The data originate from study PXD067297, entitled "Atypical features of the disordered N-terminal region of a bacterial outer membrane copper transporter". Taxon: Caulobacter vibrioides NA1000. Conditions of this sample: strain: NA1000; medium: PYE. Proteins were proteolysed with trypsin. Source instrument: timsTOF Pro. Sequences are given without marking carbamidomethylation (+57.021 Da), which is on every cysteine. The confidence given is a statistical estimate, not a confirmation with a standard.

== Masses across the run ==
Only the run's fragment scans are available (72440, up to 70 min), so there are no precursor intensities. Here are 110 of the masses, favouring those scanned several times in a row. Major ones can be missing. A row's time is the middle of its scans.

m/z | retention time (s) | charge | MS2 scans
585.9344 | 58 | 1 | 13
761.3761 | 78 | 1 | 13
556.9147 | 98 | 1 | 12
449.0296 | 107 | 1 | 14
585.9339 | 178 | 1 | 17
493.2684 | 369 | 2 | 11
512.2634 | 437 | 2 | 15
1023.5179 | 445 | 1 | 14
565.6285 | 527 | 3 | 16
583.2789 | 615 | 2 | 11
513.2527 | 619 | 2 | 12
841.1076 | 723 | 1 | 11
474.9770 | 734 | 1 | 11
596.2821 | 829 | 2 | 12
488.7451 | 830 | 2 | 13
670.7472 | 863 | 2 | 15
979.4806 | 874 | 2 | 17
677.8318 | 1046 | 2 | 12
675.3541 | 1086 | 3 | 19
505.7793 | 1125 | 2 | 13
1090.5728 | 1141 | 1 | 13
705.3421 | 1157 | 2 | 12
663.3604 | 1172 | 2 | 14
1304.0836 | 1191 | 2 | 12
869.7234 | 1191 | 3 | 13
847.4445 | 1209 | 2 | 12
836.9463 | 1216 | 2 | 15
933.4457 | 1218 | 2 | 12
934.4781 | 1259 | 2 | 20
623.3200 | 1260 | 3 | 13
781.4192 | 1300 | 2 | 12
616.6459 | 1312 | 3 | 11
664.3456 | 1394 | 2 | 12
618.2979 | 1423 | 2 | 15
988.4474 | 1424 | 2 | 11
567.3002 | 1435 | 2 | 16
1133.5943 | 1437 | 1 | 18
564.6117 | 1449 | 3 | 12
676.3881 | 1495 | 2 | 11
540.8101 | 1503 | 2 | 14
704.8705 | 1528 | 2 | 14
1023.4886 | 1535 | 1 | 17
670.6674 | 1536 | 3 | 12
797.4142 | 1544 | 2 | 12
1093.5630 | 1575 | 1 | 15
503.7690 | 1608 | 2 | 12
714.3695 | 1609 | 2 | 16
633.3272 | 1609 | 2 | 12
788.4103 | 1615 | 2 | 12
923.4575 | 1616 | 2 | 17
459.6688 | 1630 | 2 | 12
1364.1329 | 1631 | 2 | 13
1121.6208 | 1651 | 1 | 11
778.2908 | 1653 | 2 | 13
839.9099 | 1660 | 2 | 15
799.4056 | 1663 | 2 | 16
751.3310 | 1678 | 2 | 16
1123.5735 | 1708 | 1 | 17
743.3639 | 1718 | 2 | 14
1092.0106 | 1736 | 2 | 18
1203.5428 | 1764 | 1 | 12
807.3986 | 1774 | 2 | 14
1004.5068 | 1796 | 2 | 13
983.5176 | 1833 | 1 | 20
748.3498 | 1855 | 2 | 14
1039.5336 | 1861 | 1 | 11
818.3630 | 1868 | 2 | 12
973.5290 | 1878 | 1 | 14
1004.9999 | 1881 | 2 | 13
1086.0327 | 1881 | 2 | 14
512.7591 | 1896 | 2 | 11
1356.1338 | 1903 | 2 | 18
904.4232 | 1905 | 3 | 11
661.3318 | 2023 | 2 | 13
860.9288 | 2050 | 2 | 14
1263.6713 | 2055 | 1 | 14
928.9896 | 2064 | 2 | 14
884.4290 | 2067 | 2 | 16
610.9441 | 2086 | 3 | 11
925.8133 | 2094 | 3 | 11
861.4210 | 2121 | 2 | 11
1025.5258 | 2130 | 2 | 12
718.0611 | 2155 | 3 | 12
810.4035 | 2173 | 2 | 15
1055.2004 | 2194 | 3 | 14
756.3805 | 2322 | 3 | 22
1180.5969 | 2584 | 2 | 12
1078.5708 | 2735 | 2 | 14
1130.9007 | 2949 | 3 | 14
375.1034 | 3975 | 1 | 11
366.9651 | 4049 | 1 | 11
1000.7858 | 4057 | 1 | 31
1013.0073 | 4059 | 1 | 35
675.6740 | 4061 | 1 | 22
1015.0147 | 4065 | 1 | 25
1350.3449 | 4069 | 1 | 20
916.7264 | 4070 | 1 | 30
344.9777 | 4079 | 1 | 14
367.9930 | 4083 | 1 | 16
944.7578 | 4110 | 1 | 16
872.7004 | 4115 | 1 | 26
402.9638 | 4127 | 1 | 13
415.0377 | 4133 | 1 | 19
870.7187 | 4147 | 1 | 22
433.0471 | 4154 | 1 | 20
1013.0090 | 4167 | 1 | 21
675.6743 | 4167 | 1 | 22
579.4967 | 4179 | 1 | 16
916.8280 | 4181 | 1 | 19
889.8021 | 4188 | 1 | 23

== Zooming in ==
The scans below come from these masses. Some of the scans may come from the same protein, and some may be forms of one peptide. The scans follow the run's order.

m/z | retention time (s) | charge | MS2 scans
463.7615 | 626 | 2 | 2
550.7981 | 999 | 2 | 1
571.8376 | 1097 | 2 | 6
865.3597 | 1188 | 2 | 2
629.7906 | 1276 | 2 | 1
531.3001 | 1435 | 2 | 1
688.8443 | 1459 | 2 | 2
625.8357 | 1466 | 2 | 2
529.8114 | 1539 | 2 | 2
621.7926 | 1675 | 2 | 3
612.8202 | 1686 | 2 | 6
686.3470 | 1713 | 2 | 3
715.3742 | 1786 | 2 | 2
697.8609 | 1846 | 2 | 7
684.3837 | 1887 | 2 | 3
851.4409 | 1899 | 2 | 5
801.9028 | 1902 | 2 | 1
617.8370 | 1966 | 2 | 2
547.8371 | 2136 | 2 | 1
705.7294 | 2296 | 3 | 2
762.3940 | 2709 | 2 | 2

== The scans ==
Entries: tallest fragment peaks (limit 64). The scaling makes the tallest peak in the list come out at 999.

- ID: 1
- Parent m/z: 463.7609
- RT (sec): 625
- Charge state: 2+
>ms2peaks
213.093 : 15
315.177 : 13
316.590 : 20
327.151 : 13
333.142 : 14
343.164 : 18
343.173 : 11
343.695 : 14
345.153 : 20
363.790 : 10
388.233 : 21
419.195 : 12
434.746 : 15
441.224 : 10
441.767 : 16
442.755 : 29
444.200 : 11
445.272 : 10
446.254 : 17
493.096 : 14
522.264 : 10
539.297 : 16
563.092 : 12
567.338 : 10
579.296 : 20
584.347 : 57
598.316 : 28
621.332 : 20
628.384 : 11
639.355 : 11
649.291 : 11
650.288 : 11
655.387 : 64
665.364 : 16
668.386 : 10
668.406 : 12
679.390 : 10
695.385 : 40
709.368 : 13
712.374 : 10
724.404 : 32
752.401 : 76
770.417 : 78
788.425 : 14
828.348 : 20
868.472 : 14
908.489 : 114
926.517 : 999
ID: RDAPVGVGR
Reliability: confident, 99%
Other possibilities: n/a
Source protein: Putative outer membrane protein CC_0351 (CC_0351, Q9AB80)
Annotation:
- 315.177: a3
- 343.173: b3
- 388.233: y4
- 522.264: b5-NH3
- 539.297: b5
- 579.296: b6-NH3
- 584.347: y6
- 655.387: y7
- 695.385: b7
- 752.401: b8
- 770.417: y8
- 926.517: prec

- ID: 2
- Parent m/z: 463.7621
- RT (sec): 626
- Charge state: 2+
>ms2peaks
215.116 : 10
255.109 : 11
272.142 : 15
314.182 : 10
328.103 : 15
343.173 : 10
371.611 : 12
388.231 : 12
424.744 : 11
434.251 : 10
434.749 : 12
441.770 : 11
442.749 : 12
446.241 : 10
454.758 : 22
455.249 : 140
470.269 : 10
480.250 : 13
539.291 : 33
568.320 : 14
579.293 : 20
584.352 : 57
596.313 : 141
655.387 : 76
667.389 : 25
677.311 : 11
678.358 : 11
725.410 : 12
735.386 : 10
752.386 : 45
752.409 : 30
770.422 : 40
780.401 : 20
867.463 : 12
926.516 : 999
The same precursor as scan 1 and at about the same time. The peaks in common include scan 1's b3, b5, b8, y4, y6, y7 and y8.
ID: RDAPVGVGR
Reliability: confident, 99%
Other possibilities: n/a
Source protein: Putative outer membrane protein CC_0351 (CC_0351, Q9AB80)
Annotation:
- 215.116: y2-NH3
- 255.109: b2-NH3
- 314.182: y3-NH3
- 343.173: b3
- 388.231: y4
- 454.758: prec-H2O++
- 455.249: prec-NH3++
- 470.269: y5-NH3
- 539.291: b5
- 568.320: a6
- 579.293: b6-NH3
- 584.352: y6
- 596.313: b6
- 655.387: y7
- 678.358: b7-NH3
- 735.386: b8-NH3
- 752.409: b8
- 770.422: y8
- 926.516: prec

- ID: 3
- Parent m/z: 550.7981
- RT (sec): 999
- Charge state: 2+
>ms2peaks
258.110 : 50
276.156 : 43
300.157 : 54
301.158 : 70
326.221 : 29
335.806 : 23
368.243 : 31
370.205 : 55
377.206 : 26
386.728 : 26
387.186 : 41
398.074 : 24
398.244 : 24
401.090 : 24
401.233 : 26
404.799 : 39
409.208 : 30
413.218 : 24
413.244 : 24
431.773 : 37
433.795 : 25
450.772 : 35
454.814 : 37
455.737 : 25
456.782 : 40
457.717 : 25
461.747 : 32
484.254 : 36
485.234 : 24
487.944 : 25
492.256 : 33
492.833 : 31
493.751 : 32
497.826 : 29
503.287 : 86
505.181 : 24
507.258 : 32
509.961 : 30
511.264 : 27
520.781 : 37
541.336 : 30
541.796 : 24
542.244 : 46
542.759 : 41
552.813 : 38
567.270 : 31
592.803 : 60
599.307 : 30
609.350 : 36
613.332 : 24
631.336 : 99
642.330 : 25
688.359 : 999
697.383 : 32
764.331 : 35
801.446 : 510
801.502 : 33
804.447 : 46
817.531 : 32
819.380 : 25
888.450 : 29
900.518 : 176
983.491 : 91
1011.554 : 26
ID: AEVIGQVQEK
Reliability: confident, 99%
Other possibilities: n/a
Source protein: Alkaline phosphatase (CCNA_01636, A0A0H3C7W8)
Annotation:
- 258.110: internal QE
- 276.156: y2
- 300.157: b3
- 387.186: y3-NH3
- 398.244: internal VIGQ
- 401.233: y7++
- 413.218: internal GQVQ
- 413.244: b4
- 485.234: internal QVQE
- 503.287: y4
- 541.796: prec-H2O++
- 613.332: y5-H2O
- 631.336: y5
- 688.359: y6
- 697.383: b7
- 801.446: y7
- 900.518: y8
- 1011.554: y9-H2O

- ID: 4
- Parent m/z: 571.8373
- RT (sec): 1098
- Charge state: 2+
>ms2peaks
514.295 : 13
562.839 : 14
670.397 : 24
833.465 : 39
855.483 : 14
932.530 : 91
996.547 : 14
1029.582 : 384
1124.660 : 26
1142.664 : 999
ID: LPVYRPGGGVK
Reliability: confident, 99%
Other possibilities: n/a
Source protein: Putative outer membrane protein CC_0351 (CC_0351, Q9AB80)
Annotation:
- 514.295: y6
- 562.839: prec-H2O++
- 670.397: y7
- 833.465: y8
- 932.530: y9
- 996.547: b10
- 1029.582: y10
- 1142.664: prec

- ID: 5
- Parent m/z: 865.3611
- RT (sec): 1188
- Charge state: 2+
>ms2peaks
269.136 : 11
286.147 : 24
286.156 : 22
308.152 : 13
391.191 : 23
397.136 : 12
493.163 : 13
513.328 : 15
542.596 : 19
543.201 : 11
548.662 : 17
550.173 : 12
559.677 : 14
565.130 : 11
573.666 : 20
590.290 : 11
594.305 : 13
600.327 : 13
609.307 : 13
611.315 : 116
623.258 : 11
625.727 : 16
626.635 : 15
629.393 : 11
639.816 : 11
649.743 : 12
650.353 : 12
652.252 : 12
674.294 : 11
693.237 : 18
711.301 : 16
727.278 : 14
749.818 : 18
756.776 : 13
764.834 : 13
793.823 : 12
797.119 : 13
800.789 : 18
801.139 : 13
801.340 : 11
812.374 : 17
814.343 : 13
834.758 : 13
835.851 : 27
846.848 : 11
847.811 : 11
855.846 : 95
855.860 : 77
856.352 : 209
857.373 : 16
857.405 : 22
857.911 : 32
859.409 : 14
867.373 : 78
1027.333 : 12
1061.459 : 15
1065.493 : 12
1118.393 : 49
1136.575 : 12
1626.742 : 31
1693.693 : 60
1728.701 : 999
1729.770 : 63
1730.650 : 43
ID: unidentified

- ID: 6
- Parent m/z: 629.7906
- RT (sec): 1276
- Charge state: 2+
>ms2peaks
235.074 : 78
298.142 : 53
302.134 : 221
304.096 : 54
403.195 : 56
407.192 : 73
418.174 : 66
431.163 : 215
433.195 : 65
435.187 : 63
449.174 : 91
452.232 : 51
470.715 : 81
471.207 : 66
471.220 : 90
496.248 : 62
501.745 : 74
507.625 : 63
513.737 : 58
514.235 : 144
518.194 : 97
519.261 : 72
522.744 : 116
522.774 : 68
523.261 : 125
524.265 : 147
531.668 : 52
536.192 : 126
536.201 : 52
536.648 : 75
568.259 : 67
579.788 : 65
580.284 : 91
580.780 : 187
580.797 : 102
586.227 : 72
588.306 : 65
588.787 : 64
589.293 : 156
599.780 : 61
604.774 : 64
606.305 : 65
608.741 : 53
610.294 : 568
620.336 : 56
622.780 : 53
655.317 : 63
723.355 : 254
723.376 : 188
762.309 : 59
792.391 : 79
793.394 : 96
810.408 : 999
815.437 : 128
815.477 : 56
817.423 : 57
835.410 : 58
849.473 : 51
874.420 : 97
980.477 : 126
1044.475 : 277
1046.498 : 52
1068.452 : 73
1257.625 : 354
ID: DVSM(+15.99)SLSANYR
Reliability: confident, 99%
Other possibilities: n/a
Source protein: Putative outer membrane protein CC_0351 (CC_0351, Q9AB80)
Annotation:
- 235.074: internal SM(+15.99)
- 302.134: b3
- 431.163: b4-H2O
- 435.187: internal SM(+15.99)SL
- 449.174: b4
- 470.715: y8-NH3++
- 471.220: y8-NH3++ isotope
- 513.737: y9-H2O++
- 518.194: b5-H2O
- 522.744: y9++
- 523.261: y4
- 536.201: b5
- 610.294: y5
- 723.376: y6
- 792.391: y7-H2O
- 810.408: y7
- 980.477: y9-CH4SO
- 1044.475: y9

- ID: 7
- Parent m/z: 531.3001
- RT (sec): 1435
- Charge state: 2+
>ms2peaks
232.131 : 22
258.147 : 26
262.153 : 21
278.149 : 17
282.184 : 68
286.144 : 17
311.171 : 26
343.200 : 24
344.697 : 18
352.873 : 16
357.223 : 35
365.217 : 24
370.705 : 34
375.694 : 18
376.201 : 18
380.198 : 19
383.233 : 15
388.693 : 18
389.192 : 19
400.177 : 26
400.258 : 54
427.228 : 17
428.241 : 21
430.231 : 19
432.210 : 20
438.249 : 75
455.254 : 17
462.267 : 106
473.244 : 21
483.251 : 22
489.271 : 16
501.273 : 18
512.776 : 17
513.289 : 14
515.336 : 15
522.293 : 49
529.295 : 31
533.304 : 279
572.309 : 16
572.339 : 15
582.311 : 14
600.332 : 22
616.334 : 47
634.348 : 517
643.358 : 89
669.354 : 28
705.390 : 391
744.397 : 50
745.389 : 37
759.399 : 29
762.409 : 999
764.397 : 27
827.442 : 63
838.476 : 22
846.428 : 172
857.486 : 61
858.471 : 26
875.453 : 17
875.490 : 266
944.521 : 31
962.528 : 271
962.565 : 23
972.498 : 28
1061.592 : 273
ID: VSLGATASLSR
Reliability: confident, 99%
Other possibilities: n/a
Source protein: Putative outer membrane protein CC_0351 (CC_0351, Q9AB80)
Annotation:
- 258.147: y5-H2O++
- 262.153: y2
- 282.184: b3-H2O
- 357.223: y3-H2O
- 438.249: y9++
- 462.267: y4
- 522.293: prec-H2O++
- 529.295: b6
- 533.304: y5
- 572.339: a7
- 600.332: b7
- 616.334: y6-H2O
- 634.348: y6
- 669.354: b8-H2O
- 705.390: y7
- 744.397: y8-H2O
- 745.389: y8-NH3
- 762.409: y8
- 857.486: y9-H2O
- 858.471: y9-NH3
- 875.490: y9
- 944.521: y10-H2O
- 962.528: y10
- 1061.592: prec

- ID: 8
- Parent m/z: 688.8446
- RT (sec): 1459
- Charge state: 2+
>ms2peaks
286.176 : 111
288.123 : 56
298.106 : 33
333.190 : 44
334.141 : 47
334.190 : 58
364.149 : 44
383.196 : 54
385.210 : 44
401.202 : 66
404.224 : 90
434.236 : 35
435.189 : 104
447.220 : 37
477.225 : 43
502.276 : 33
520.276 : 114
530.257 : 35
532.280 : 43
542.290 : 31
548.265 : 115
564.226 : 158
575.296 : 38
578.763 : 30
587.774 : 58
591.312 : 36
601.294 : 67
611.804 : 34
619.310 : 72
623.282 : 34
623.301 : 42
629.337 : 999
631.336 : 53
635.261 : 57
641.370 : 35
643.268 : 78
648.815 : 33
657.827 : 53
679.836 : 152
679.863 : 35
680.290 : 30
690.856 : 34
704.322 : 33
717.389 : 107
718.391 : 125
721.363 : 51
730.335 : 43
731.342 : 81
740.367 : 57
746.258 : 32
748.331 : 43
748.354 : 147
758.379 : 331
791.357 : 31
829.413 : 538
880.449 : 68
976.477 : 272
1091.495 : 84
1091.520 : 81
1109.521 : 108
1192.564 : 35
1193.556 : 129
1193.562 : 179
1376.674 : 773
ID: LATDFAEPQATGR
Reliability: confident, 99%
Other possibilities: n/a
Source protein: Conserved hypothetical membrane protein (CCNA_00751, A0A0H3C6I9)
Annotation:
- 286.176: b3
- 333.190: y3
- 334.141: internal DFA
- 364.149: internal TDF
- 383.196: b4-H2O
- 401.202: b4
- 404.224: y4
- 435.189: internal ATDF
- 520.276: a5
- 530.257: b5-H2O
- 532.280: y5
- 548.265: b5
- 587.774: y11-H2O++
- 591.312: a6
- 601.294: b6-H2O
- 619.310: b6
- 623.301: y12-H2O++
- 629.337: y6
- 679.836: prec-H2O++
- 730.335: b7-H2O
- 740.367: y7-H2O
- 748.354: b7
- 758.379: y7
- 829.413: y8
- 976.477: y9
- 1091.520: y10
- 1192.564: y11
- 1376.674: prec

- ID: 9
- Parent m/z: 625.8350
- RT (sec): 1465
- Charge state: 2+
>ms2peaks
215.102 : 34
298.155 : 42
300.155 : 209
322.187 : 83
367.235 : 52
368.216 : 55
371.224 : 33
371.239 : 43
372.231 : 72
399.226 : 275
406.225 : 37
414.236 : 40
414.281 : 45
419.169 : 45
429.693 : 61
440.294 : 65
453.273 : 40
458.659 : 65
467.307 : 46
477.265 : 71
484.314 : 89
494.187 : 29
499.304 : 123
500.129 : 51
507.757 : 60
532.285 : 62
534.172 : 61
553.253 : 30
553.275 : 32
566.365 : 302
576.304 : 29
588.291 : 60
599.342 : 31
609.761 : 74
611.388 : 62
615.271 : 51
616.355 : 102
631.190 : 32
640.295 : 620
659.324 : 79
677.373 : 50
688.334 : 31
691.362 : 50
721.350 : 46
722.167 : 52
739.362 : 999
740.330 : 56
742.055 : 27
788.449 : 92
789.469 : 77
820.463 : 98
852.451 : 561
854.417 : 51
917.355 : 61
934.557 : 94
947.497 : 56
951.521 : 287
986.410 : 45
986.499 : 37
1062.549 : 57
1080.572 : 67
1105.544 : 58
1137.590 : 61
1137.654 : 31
ID: LGEVLVSM(+15.99)SATK
Reliability: confident, 99%
Other possibilities: n/a
Source protein: Putative outer membrane protein CC_0351 (CC_0351, Q9AB80)
Annotation:
- 300.155: b3
- 399.226: b4
- 406.225: y4
- 553.275: y5
- 576.304: y6-CH4SO
- 611.388: b6
- 640.295: y6
- 721.350: y7-H2O
- 739.362: y7
- 788.449: y8-CH4SO
- 852.451: y8
- 951.521: y9
- 1062.549: y10-H2O
- 1080.572: y10
- 1137.590: y11

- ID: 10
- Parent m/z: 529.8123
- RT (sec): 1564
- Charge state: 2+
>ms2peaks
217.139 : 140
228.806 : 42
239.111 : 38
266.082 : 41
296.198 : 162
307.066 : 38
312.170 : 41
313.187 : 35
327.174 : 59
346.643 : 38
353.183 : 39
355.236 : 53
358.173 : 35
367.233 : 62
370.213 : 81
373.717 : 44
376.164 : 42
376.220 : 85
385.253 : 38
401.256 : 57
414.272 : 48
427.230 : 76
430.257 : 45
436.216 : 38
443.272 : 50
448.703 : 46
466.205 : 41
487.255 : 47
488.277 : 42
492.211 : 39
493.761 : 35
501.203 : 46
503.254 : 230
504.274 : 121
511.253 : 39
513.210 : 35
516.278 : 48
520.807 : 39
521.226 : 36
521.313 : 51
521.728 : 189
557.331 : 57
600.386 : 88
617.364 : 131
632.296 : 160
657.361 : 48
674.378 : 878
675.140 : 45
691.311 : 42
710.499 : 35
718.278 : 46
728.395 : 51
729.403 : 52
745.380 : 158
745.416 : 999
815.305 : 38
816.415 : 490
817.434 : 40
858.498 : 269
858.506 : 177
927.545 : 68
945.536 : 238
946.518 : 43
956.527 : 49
ID: LSIAGIQQTK
Reliability: confident, 99%
Other possibilities: n/a
Source protein: M16 family peptidase (CCNA_02661, A0A0H3CB39)
Annotation:
- 296.198: b3-H2O
- 355.236: internal IAGI
- 358.173: internal QQT
- 367.233: b4-H2O
- 376.220: y3
- 427.230: internal GIQQ
- 487.255: y4-NH3
- 504.274: y4
- 520.807: prec-H2O++
- 521.313: prec-H2O++ isotope
- 617.364: y5
- 657.361: y6-NH3
- 674.378: y6
- 728.395: y7-NH3
- 745.416: y7
- 858.506: y8
- 945.536: y9

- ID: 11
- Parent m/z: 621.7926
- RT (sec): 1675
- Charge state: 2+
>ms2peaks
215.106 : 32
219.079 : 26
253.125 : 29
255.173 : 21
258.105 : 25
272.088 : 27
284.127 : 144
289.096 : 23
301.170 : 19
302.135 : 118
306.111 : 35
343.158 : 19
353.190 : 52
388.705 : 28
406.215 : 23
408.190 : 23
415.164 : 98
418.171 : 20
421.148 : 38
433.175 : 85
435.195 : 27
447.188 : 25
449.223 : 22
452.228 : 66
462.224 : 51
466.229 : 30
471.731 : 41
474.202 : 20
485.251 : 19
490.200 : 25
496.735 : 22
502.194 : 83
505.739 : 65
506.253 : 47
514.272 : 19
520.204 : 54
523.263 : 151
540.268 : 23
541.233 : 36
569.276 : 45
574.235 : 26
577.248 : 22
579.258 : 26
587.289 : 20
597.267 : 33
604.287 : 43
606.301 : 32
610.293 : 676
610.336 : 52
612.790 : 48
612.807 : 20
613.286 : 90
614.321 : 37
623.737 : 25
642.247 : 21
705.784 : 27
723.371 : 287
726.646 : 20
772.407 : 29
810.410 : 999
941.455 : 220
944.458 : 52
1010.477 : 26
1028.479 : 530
Against scan 6, this peptide measures about 16.00 Da lighter. Shared peaks include scan 6's b3, y4, y5, y6 and y7. Shifted by that mass: scan 6's b4 to 433.175, b5 to 520.204, y9 to 1028.479.
ID: DVSMSLSANYR
Reliability: confident, 99%
Other possibilities: n/a
Source protein: Putative outer membrane protein CC_0351 (CC_0351, Q9AB80)
Annotation:
- 215.106: b2
- 219.079: internal SM
- 284.127: b3-H2O
- 302.135: b3
- 306.111: internal SMS
- 353.190: y6-H2O++
- 415.164: b4-H2O
- 433.175: b4
- 435.195: y3-NH3
- 452.228: y3
- 462.224: y8-H2O++
- 502.194: b5-H2O
- 505.739: y9-H2O++
- 520.204: b5
- 523.263: y4
- 610.293: y5
- 612.790: prec-H2O++
- 613.286: prec-NH3++
- 723.371: y6
- 810.410: y7
- 941.455: y8
- 1010.477: y9-H2O
- 1028.479: y9

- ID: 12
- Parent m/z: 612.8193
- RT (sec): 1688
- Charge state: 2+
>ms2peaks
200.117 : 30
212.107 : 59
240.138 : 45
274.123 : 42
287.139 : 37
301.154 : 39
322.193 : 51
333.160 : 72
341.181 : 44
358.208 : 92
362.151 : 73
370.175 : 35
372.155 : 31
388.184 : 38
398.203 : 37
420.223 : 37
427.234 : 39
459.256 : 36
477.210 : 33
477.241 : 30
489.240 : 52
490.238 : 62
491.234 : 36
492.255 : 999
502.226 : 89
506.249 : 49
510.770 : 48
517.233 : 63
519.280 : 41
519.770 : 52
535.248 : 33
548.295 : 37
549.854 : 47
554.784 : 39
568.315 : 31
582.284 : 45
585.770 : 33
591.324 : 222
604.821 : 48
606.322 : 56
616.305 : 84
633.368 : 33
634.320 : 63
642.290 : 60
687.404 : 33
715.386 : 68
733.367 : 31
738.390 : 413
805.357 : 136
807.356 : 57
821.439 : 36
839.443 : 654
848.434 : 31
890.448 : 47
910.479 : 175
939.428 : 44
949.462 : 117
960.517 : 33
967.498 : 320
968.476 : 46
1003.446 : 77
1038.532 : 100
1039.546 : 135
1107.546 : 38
ID: VSAGATFVPGYR
Reliability: confident, 99%
Other possibilities: n/a
Source protein: Putative outer membrane protein CC_0351 (CC_0351, Q9AB80)
Annotation:
- 420.223: y7++
- 492.255: y4
- 510.770: y10-H2O++
- 519.770: y10++
- 591.324: y5
- 606.322: a7
- 616.305: b7-H2O
- 634.320: b7
- 738.390: y6
- 839.443: y7
- 910.479: y8
- 967.498: y9
- 1038.532: y10
- 1107.546: y11-H2O

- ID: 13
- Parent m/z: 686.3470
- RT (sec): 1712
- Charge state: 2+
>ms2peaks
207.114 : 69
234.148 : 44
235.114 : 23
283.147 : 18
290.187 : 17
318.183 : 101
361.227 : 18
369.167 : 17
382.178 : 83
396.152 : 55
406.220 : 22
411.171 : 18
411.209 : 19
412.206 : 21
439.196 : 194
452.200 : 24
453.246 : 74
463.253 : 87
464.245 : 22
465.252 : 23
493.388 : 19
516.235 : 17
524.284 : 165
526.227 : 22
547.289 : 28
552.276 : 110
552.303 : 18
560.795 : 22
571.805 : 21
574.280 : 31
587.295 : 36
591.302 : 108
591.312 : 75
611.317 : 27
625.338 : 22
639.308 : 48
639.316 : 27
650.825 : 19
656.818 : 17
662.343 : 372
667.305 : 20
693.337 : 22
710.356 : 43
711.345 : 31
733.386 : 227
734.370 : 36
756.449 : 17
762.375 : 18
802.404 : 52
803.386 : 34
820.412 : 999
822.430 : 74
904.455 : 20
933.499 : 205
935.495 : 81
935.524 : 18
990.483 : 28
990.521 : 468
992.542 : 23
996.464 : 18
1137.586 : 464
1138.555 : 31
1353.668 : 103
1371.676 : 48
ID: AYFGISAAQSAASK
Reliability: confident, 99%
Other possibilities: n/a
Source protein: Putative outer membrane protein CC_0351 (CC_0351, Q9AB80)
Annotation:
- 207.114: a2
- 234.148: y2
- 318.183: internal FGI
- 382.178: b3
- 439.196: b4
- 463.253: y5
- 524.284: a5
- 552.276: b5
- 560.795: y12-NH3++
- 574.280: y6-NH3
- 591.312: y6
- 611.317: a6
- 639.316: b6
- 650.825: y13++
- 662.343: y7
- 710.356: b7
- 733.386: y8
- 802.404: y9-H2O
- 803.386: y9-NH3
- 820.412: y9
- 933.499: y10
- 990.521: y11
- 996.464: b10
- 1137.586: y12
- 1138.555: b12

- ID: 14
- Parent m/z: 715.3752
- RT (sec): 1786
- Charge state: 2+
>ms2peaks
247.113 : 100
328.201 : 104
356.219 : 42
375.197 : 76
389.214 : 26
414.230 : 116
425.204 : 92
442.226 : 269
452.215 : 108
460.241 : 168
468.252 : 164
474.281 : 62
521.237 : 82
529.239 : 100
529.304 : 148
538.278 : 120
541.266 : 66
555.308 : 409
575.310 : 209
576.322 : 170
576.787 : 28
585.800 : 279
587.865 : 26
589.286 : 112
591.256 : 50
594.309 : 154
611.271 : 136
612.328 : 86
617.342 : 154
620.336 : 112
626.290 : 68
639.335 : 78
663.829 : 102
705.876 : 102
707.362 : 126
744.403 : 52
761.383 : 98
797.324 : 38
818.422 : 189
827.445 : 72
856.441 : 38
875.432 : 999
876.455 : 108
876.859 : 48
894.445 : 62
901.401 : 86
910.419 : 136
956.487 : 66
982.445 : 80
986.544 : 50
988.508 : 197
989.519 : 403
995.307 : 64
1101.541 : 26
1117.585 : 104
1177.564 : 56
ID: LEAQLGGWTGAQAK
Reliability: confident, 99%
Other possibilities: n/a
Source protein: M16 family peptidase (CCNA_02661, A0A0H3CB39)
Annotation:
- 414.230: a4
- 425.204: b4-NH3
- 442.226: b4
- 538.278: b5-NH3
- 555.308: b5
- 575.310: y6
- 585.800: y12-NH3++
- 594.309: y12++
- 612.328: b6
- 761.383: y7
- 818.422: y8
- 875.432: y9
- 956.487: b9
- 988.508: y10

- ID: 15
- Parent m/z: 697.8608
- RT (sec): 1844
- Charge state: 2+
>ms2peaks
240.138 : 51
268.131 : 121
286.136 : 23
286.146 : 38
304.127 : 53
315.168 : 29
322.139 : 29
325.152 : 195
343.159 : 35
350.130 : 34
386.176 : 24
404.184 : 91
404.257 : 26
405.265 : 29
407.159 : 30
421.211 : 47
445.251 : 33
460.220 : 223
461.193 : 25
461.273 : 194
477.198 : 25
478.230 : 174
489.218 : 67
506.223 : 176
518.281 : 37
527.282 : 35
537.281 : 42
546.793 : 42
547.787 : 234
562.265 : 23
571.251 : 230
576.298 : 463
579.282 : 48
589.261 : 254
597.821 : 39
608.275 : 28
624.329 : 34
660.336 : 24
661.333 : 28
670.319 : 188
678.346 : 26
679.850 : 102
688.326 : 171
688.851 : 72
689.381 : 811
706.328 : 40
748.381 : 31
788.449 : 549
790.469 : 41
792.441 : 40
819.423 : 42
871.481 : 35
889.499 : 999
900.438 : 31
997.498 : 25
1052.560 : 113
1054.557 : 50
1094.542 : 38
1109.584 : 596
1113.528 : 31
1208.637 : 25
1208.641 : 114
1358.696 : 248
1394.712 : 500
ID: EGVGYTVLDGSAVK
Reliability: confident, 99%
Other possibilities: n/a
Source protein: Putative outer membrane protein CC_0351 (CC_0351, Q9AB80)
Annotation:
- 268.131: b3-H2O
- 286.136: b3
- 304.127: internal GYT-H2O
- 315.168: a4
- 322.139: internal GYT
- 325.152: b4-H2O
- 343.159: b4
- 404.257: y4
- 445.251: y9++
- 461.273: y5
- 478.230: a5
- 506.223: b5
- 576.298: y6
- 589.261: b6-H2O
- 624.329: y13-H2O++
- 678.346: a7
- 688.326: b7-H2O
- 688.851: prec-H2O++
- 689.381: y7
- 706.328: b7
- 788.449: y8
- 819.423: b8
- 871.481: y9-H2O
- 889.499: y9
- 1052.560: y10
- 1109.584: y11
- 1208.641: y12
- 1394.712: prec

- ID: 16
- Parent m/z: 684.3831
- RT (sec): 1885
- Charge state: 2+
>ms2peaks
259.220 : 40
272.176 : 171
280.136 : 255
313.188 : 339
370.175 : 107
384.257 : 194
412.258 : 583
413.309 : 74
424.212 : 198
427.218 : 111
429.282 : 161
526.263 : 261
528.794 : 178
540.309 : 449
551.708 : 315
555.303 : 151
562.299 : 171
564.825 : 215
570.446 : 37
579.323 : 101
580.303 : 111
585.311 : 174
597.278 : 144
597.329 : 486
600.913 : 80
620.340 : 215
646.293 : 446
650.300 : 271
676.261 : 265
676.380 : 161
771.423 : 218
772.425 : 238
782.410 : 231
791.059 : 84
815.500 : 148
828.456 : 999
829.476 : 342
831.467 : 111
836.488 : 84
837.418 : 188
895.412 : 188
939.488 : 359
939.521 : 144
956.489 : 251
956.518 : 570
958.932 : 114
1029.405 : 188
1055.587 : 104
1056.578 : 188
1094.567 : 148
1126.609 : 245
ID: GLAAVQGPLETGVR
Reliability: fairly confident, 90%
Other possibilities: n/a
Source protein: Acetyl esterase (CCNA_00810, A0A0H3C6L6)
Annotation:
- 313.188: b4
- 384.257: a5
- 412.258: b5
- 540.309: b6
- 555.303: y11-NH3++
- 579.323: b7-H2O
- 580.303: b7-NH3
- 597.329: b7
- 676.380: b8-H2O
- 771.423: y7
- 828.456: y8
- 939.488: y9-NH3
- 956.518: y9
- 1055.587: y10
- 1094.567: b12
- 1126.609: y11

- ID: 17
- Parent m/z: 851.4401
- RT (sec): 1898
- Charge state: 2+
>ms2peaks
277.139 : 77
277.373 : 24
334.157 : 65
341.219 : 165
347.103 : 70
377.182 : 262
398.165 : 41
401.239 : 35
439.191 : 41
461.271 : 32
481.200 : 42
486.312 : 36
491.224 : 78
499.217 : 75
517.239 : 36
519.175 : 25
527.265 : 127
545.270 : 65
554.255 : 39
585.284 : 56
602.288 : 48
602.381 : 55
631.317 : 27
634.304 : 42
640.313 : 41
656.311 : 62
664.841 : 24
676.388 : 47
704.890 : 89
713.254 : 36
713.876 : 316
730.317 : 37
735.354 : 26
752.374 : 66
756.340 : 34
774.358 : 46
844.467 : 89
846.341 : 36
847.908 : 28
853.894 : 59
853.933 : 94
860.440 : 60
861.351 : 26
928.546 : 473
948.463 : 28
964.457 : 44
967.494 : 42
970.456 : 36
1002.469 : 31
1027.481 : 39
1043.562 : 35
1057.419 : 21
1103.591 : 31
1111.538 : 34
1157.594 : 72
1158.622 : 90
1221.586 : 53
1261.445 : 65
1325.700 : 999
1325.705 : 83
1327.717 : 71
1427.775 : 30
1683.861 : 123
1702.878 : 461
ID: FQTPAGGDPGVTLTNVK
Reliability: confident, 99%
Other possibilities: n/a
Source protein: Protein-export membrane protein SecF (secF, A0A0H3C9F6)
Annotation:
- 377.182: b3
- 398.165: internal PAGGD
- 461.271: y4
- 527.265: b5-H2O
- 545.270: b5
- 602.288: b6
- 713.876: y15++
- 756.340: b8-H2O
- 928.546: y9
- 1027.481: b11
- 1043.562: y10
- 1157.594: y12
- 1325.705: y14

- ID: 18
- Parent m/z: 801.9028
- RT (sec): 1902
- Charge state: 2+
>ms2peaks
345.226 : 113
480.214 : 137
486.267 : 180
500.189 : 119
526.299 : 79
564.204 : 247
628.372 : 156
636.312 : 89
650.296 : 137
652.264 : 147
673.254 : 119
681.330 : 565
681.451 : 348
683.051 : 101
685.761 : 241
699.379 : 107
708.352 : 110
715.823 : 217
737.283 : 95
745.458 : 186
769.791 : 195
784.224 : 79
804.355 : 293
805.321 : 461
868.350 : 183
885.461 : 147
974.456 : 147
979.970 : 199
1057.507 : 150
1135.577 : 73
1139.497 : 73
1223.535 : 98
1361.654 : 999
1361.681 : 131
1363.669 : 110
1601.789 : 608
ID: unidentified

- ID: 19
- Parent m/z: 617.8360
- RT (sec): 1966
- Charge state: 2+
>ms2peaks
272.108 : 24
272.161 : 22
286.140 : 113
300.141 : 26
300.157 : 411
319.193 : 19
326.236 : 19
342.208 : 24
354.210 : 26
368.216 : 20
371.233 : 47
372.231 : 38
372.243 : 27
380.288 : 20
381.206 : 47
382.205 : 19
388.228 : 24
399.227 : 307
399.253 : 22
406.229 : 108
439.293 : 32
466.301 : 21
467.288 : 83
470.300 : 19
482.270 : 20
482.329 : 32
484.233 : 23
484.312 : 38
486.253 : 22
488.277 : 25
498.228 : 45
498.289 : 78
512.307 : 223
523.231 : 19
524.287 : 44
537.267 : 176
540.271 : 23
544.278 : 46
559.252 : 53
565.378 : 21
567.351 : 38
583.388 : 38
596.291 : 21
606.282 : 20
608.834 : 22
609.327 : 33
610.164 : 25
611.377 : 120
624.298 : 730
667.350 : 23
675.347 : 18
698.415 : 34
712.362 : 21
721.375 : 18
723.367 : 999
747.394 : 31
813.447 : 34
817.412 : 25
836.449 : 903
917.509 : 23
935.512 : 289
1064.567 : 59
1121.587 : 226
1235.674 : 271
Compared with scan 9, this peptide measures about 16.00 Da lighter. The peaks in common include that scan's b3, b4, b6 and y4. Moved by the same mass: that scan's y5 to 537.267, y6 to 624.298, y7 to 723.367, y8 to 836.449, y9 to 935.512.
ID: LGEVLVSMSATK
Reliability: confident, 99%
Other possibilities: n/a
Source protein: Putative outer membrane protein CC_0351 (CC_0351, Q9AB80)
Annotation:
- 272.161: a3
- 286.140: internal GEV
- 300.157: b3
- 319.193: y3
- 381.206: b4-H2O
- 399.227: b4
- 406.229: y4
- 484.312: a5
- 512.307: b5
- 537.267: y5
- 606.282: y6-H2O
- 608.834: prec-H2O++
- 609.327: prec-NH3++
- 611.377: b6
- 624.298: y6
- 698.415: b7
- 723.367: y7
- 836.449: y8
- 917.509: y9-H2O
- 935.512: y9
- 1064.567: y10
- 1121.587: y11

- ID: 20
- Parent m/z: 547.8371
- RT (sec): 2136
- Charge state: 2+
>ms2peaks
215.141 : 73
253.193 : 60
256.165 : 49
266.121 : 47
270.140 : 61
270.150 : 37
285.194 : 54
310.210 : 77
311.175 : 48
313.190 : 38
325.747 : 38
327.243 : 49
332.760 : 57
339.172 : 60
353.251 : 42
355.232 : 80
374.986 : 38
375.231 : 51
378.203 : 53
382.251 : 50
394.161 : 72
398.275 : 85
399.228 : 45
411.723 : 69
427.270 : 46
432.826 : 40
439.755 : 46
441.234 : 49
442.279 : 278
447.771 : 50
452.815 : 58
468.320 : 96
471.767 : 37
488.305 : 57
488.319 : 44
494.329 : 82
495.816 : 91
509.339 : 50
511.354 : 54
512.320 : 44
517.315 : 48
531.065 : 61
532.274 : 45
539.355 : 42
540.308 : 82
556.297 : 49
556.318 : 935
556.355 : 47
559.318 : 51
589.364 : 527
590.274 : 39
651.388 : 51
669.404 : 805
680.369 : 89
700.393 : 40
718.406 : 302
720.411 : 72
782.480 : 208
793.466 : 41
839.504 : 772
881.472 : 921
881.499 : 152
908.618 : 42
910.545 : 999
ID: AIAGLLNPVAR
Reliability: confident, 99%
Other possibilities: n/a
Source protein: Conserved hypothetical membrane protein (CCNA_00751, A0A0H3C6I9)
Annotation:
- 256.165: b3
- 270.150: y5-NH3++
- 285.194: a4
- 313.190: b4
- 355.232: internal IAGL
- 442.279: y4
- 512.320: y10++
- 539.355: b6
- 556.318: y5
- 669.404: y6
- 782.480: y7
- 839.504: y8
- 910.545: y9
Probable co-eluting peptide: TLYETLLSR (2+), giving b2 215.141, b3 378.203, y4 488.319, y5 589.364, y6 718.406, y7 881.472

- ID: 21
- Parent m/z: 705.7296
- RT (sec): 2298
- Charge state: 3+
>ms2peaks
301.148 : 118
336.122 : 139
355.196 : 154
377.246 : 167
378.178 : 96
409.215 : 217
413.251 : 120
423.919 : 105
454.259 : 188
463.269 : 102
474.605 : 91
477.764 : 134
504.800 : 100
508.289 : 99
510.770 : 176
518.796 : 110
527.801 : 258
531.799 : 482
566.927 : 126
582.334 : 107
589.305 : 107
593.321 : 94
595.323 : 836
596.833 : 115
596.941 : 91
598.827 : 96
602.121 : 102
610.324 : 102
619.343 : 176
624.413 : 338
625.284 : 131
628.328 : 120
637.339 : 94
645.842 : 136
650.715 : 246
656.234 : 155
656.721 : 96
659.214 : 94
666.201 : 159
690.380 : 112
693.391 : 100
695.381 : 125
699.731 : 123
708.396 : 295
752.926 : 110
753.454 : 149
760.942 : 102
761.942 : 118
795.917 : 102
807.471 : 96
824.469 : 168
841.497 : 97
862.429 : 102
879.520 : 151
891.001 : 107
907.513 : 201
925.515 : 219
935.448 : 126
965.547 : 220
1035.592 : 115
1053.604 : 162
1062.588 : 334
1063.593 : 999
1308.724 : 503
ID: KSPIVVEATQPSAVLSVAYR
Reliability: confident, 99%
Other possibilities: n/a
Source protein: Putative outer membrane protein CC_0351 (CC_0351, Q9AB80)
Annotation:
- 301.148: internal ATQ
- 355.196: internal PSAV
- 409.215: y3
- 454.259: b9-H2O++
- 463.269: b9++
- 508.289: y4
- 518.796: b10-NH3++
- 531.799: y10++
- 595.323: y5
- 619.343: b12++
- 624.413: b6
- 637.339: y12-H2O++
- 695.381: b14-H2O++
- 699.731: prec-H2O+++
- 708.396: y6
- 753.454: b7
- 760.942: b15++
- 795.917: y15++
- 807.471: y7
- 907.513: b9-H2O
- 965.547: y9
- 1035.592: b10-H2O
- 1053.604: b10
- 1062.588: y10
- 1308.724: b13

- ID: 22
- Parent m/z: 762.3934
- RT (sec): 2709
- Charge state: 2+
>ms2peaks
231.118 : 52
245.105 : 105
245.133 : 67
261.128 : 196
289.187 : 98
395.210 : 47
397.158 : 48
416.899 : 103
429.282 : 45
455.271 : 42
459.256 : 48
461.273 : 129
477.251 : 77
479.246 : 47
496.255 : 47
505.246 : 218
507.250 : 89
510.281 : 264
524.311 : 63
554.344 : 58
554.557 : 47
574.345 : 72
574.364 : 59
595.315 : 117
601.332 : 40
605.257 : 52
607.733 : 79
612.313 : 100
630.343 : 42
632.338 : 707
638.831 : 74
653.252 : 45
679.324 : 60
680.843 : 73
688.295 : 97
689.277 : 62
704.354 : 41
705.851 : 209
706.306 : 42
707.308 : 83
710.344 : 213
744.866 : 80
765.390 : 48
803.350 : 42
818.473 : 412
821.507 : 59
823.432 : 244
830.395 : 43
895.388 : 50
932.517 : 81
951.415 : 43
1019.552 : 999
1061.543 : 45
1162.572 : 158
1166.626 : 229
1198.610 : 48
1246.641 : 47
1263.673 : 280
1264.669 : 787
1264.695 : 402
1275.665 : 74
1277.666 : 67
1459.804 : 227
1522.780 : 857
ID: LM(+15.99)PFPVIDVTYGR
Reliability: confident, 99%
Other possibilities: n/a
Source protein: Putative outer membrane protein CC_0351 (CC_0351, Q9AB80)
Annotation:
- 261.128: b2
- 395.210: y3
- 477.251: a4
- 496.255: y4
- 505.246: b4
- 510.281: y9++
- 524.311: internal PVIDV
- 595.315: y5
- 632.338: y11++
- 705.851: y12++
- 710.344: y6
- 823.432: y7
- 1019.552: y9
- 1166.626: y10
- 1246.641: y11-NH3
- 1263.673: y11

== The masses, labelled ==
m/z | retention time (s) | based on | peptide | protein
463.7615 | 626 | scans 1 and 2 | RDAPVGVGR | CC_0351
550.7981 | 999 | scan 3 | AEVIGQVQEK | Alkaline phosphatase (A0A0H3C7W8)
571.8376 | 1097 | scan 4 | LPVYRPGGGVK | CC_0351
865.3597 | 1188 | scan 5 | unknown | -
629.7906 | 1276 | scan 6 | DVSM(+15.99)SLSANYR | CC_0351
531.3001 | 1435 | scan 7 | VSLGATASLSR | CC_0351
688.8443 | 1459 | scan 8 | LATDFAEPQATGR | Conserved hypothetical membrane protein (A0A0H3C6I9)
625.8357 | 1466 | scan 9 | LGEVLVSM(+15.99)SATK | CC_0351
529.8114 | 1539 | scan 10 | LSIAGIQQTK | M16 family peptidase (A0A0H3CB39)
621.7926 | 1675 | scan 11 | DVSMSLSANYR | CC_0351
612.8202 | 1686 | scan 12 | VSAGATFVPGYR | CC_0351
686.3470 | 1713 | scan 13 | AYFGISAAQSAASK | CC_0351
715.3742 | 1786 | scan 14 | LEAQLGGWTGAQAK | M16 family peptidase (A0A0H3CB39)
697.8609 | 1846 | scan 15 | EGVGYTVLDGSAVK | CC_0351
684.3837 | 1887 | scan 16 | GLAAVQGPLETGVR | Acetyl esterase (A0A0H3C6L6)
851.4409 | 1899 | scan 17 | FQTPAGGDPGVTLTNVK | secF
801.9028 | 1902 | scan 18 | unknown | -
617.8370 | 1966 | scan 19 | LGEVLVSMSATK | CC_0351
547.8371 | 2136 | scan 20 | AIAGLLNPVAR | Conserved hypothetical membrane protein (A0A0H3C6I9)
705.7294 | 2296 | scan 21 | KSPIVVEATQPSAVLSVAYR | CC_0351
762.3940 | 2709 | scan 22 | LM(+15.99)PFPVIDVTYGR | CC_0351

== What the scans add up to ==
- Scans 1, 2, 4, 6, 7, 9, 11, 12, 13, 15, 19, 21 and 22: 10 peptides of Putative outer membrane protein CC_0351 (CC_0351, Q9AB80). These scans cover residues 54-66, 73-98, 100-108, 123-134, 177-212, 217-227 and 234-253 of its 254 residues.
- Scans 8 and 20: 2 peptides of Conserved hypothetical membrane protein (CCNA_00751, A0A0H3C6I9). These scans cover residues 282-294 and 322-332 of its 413 residues.
- Scans 10 and 14: 2 peptides of M16 family peptidase (CCNA_02661, A0A0H3CB39). These scans cover residues 623-632 and 701-714 of its 935 residues.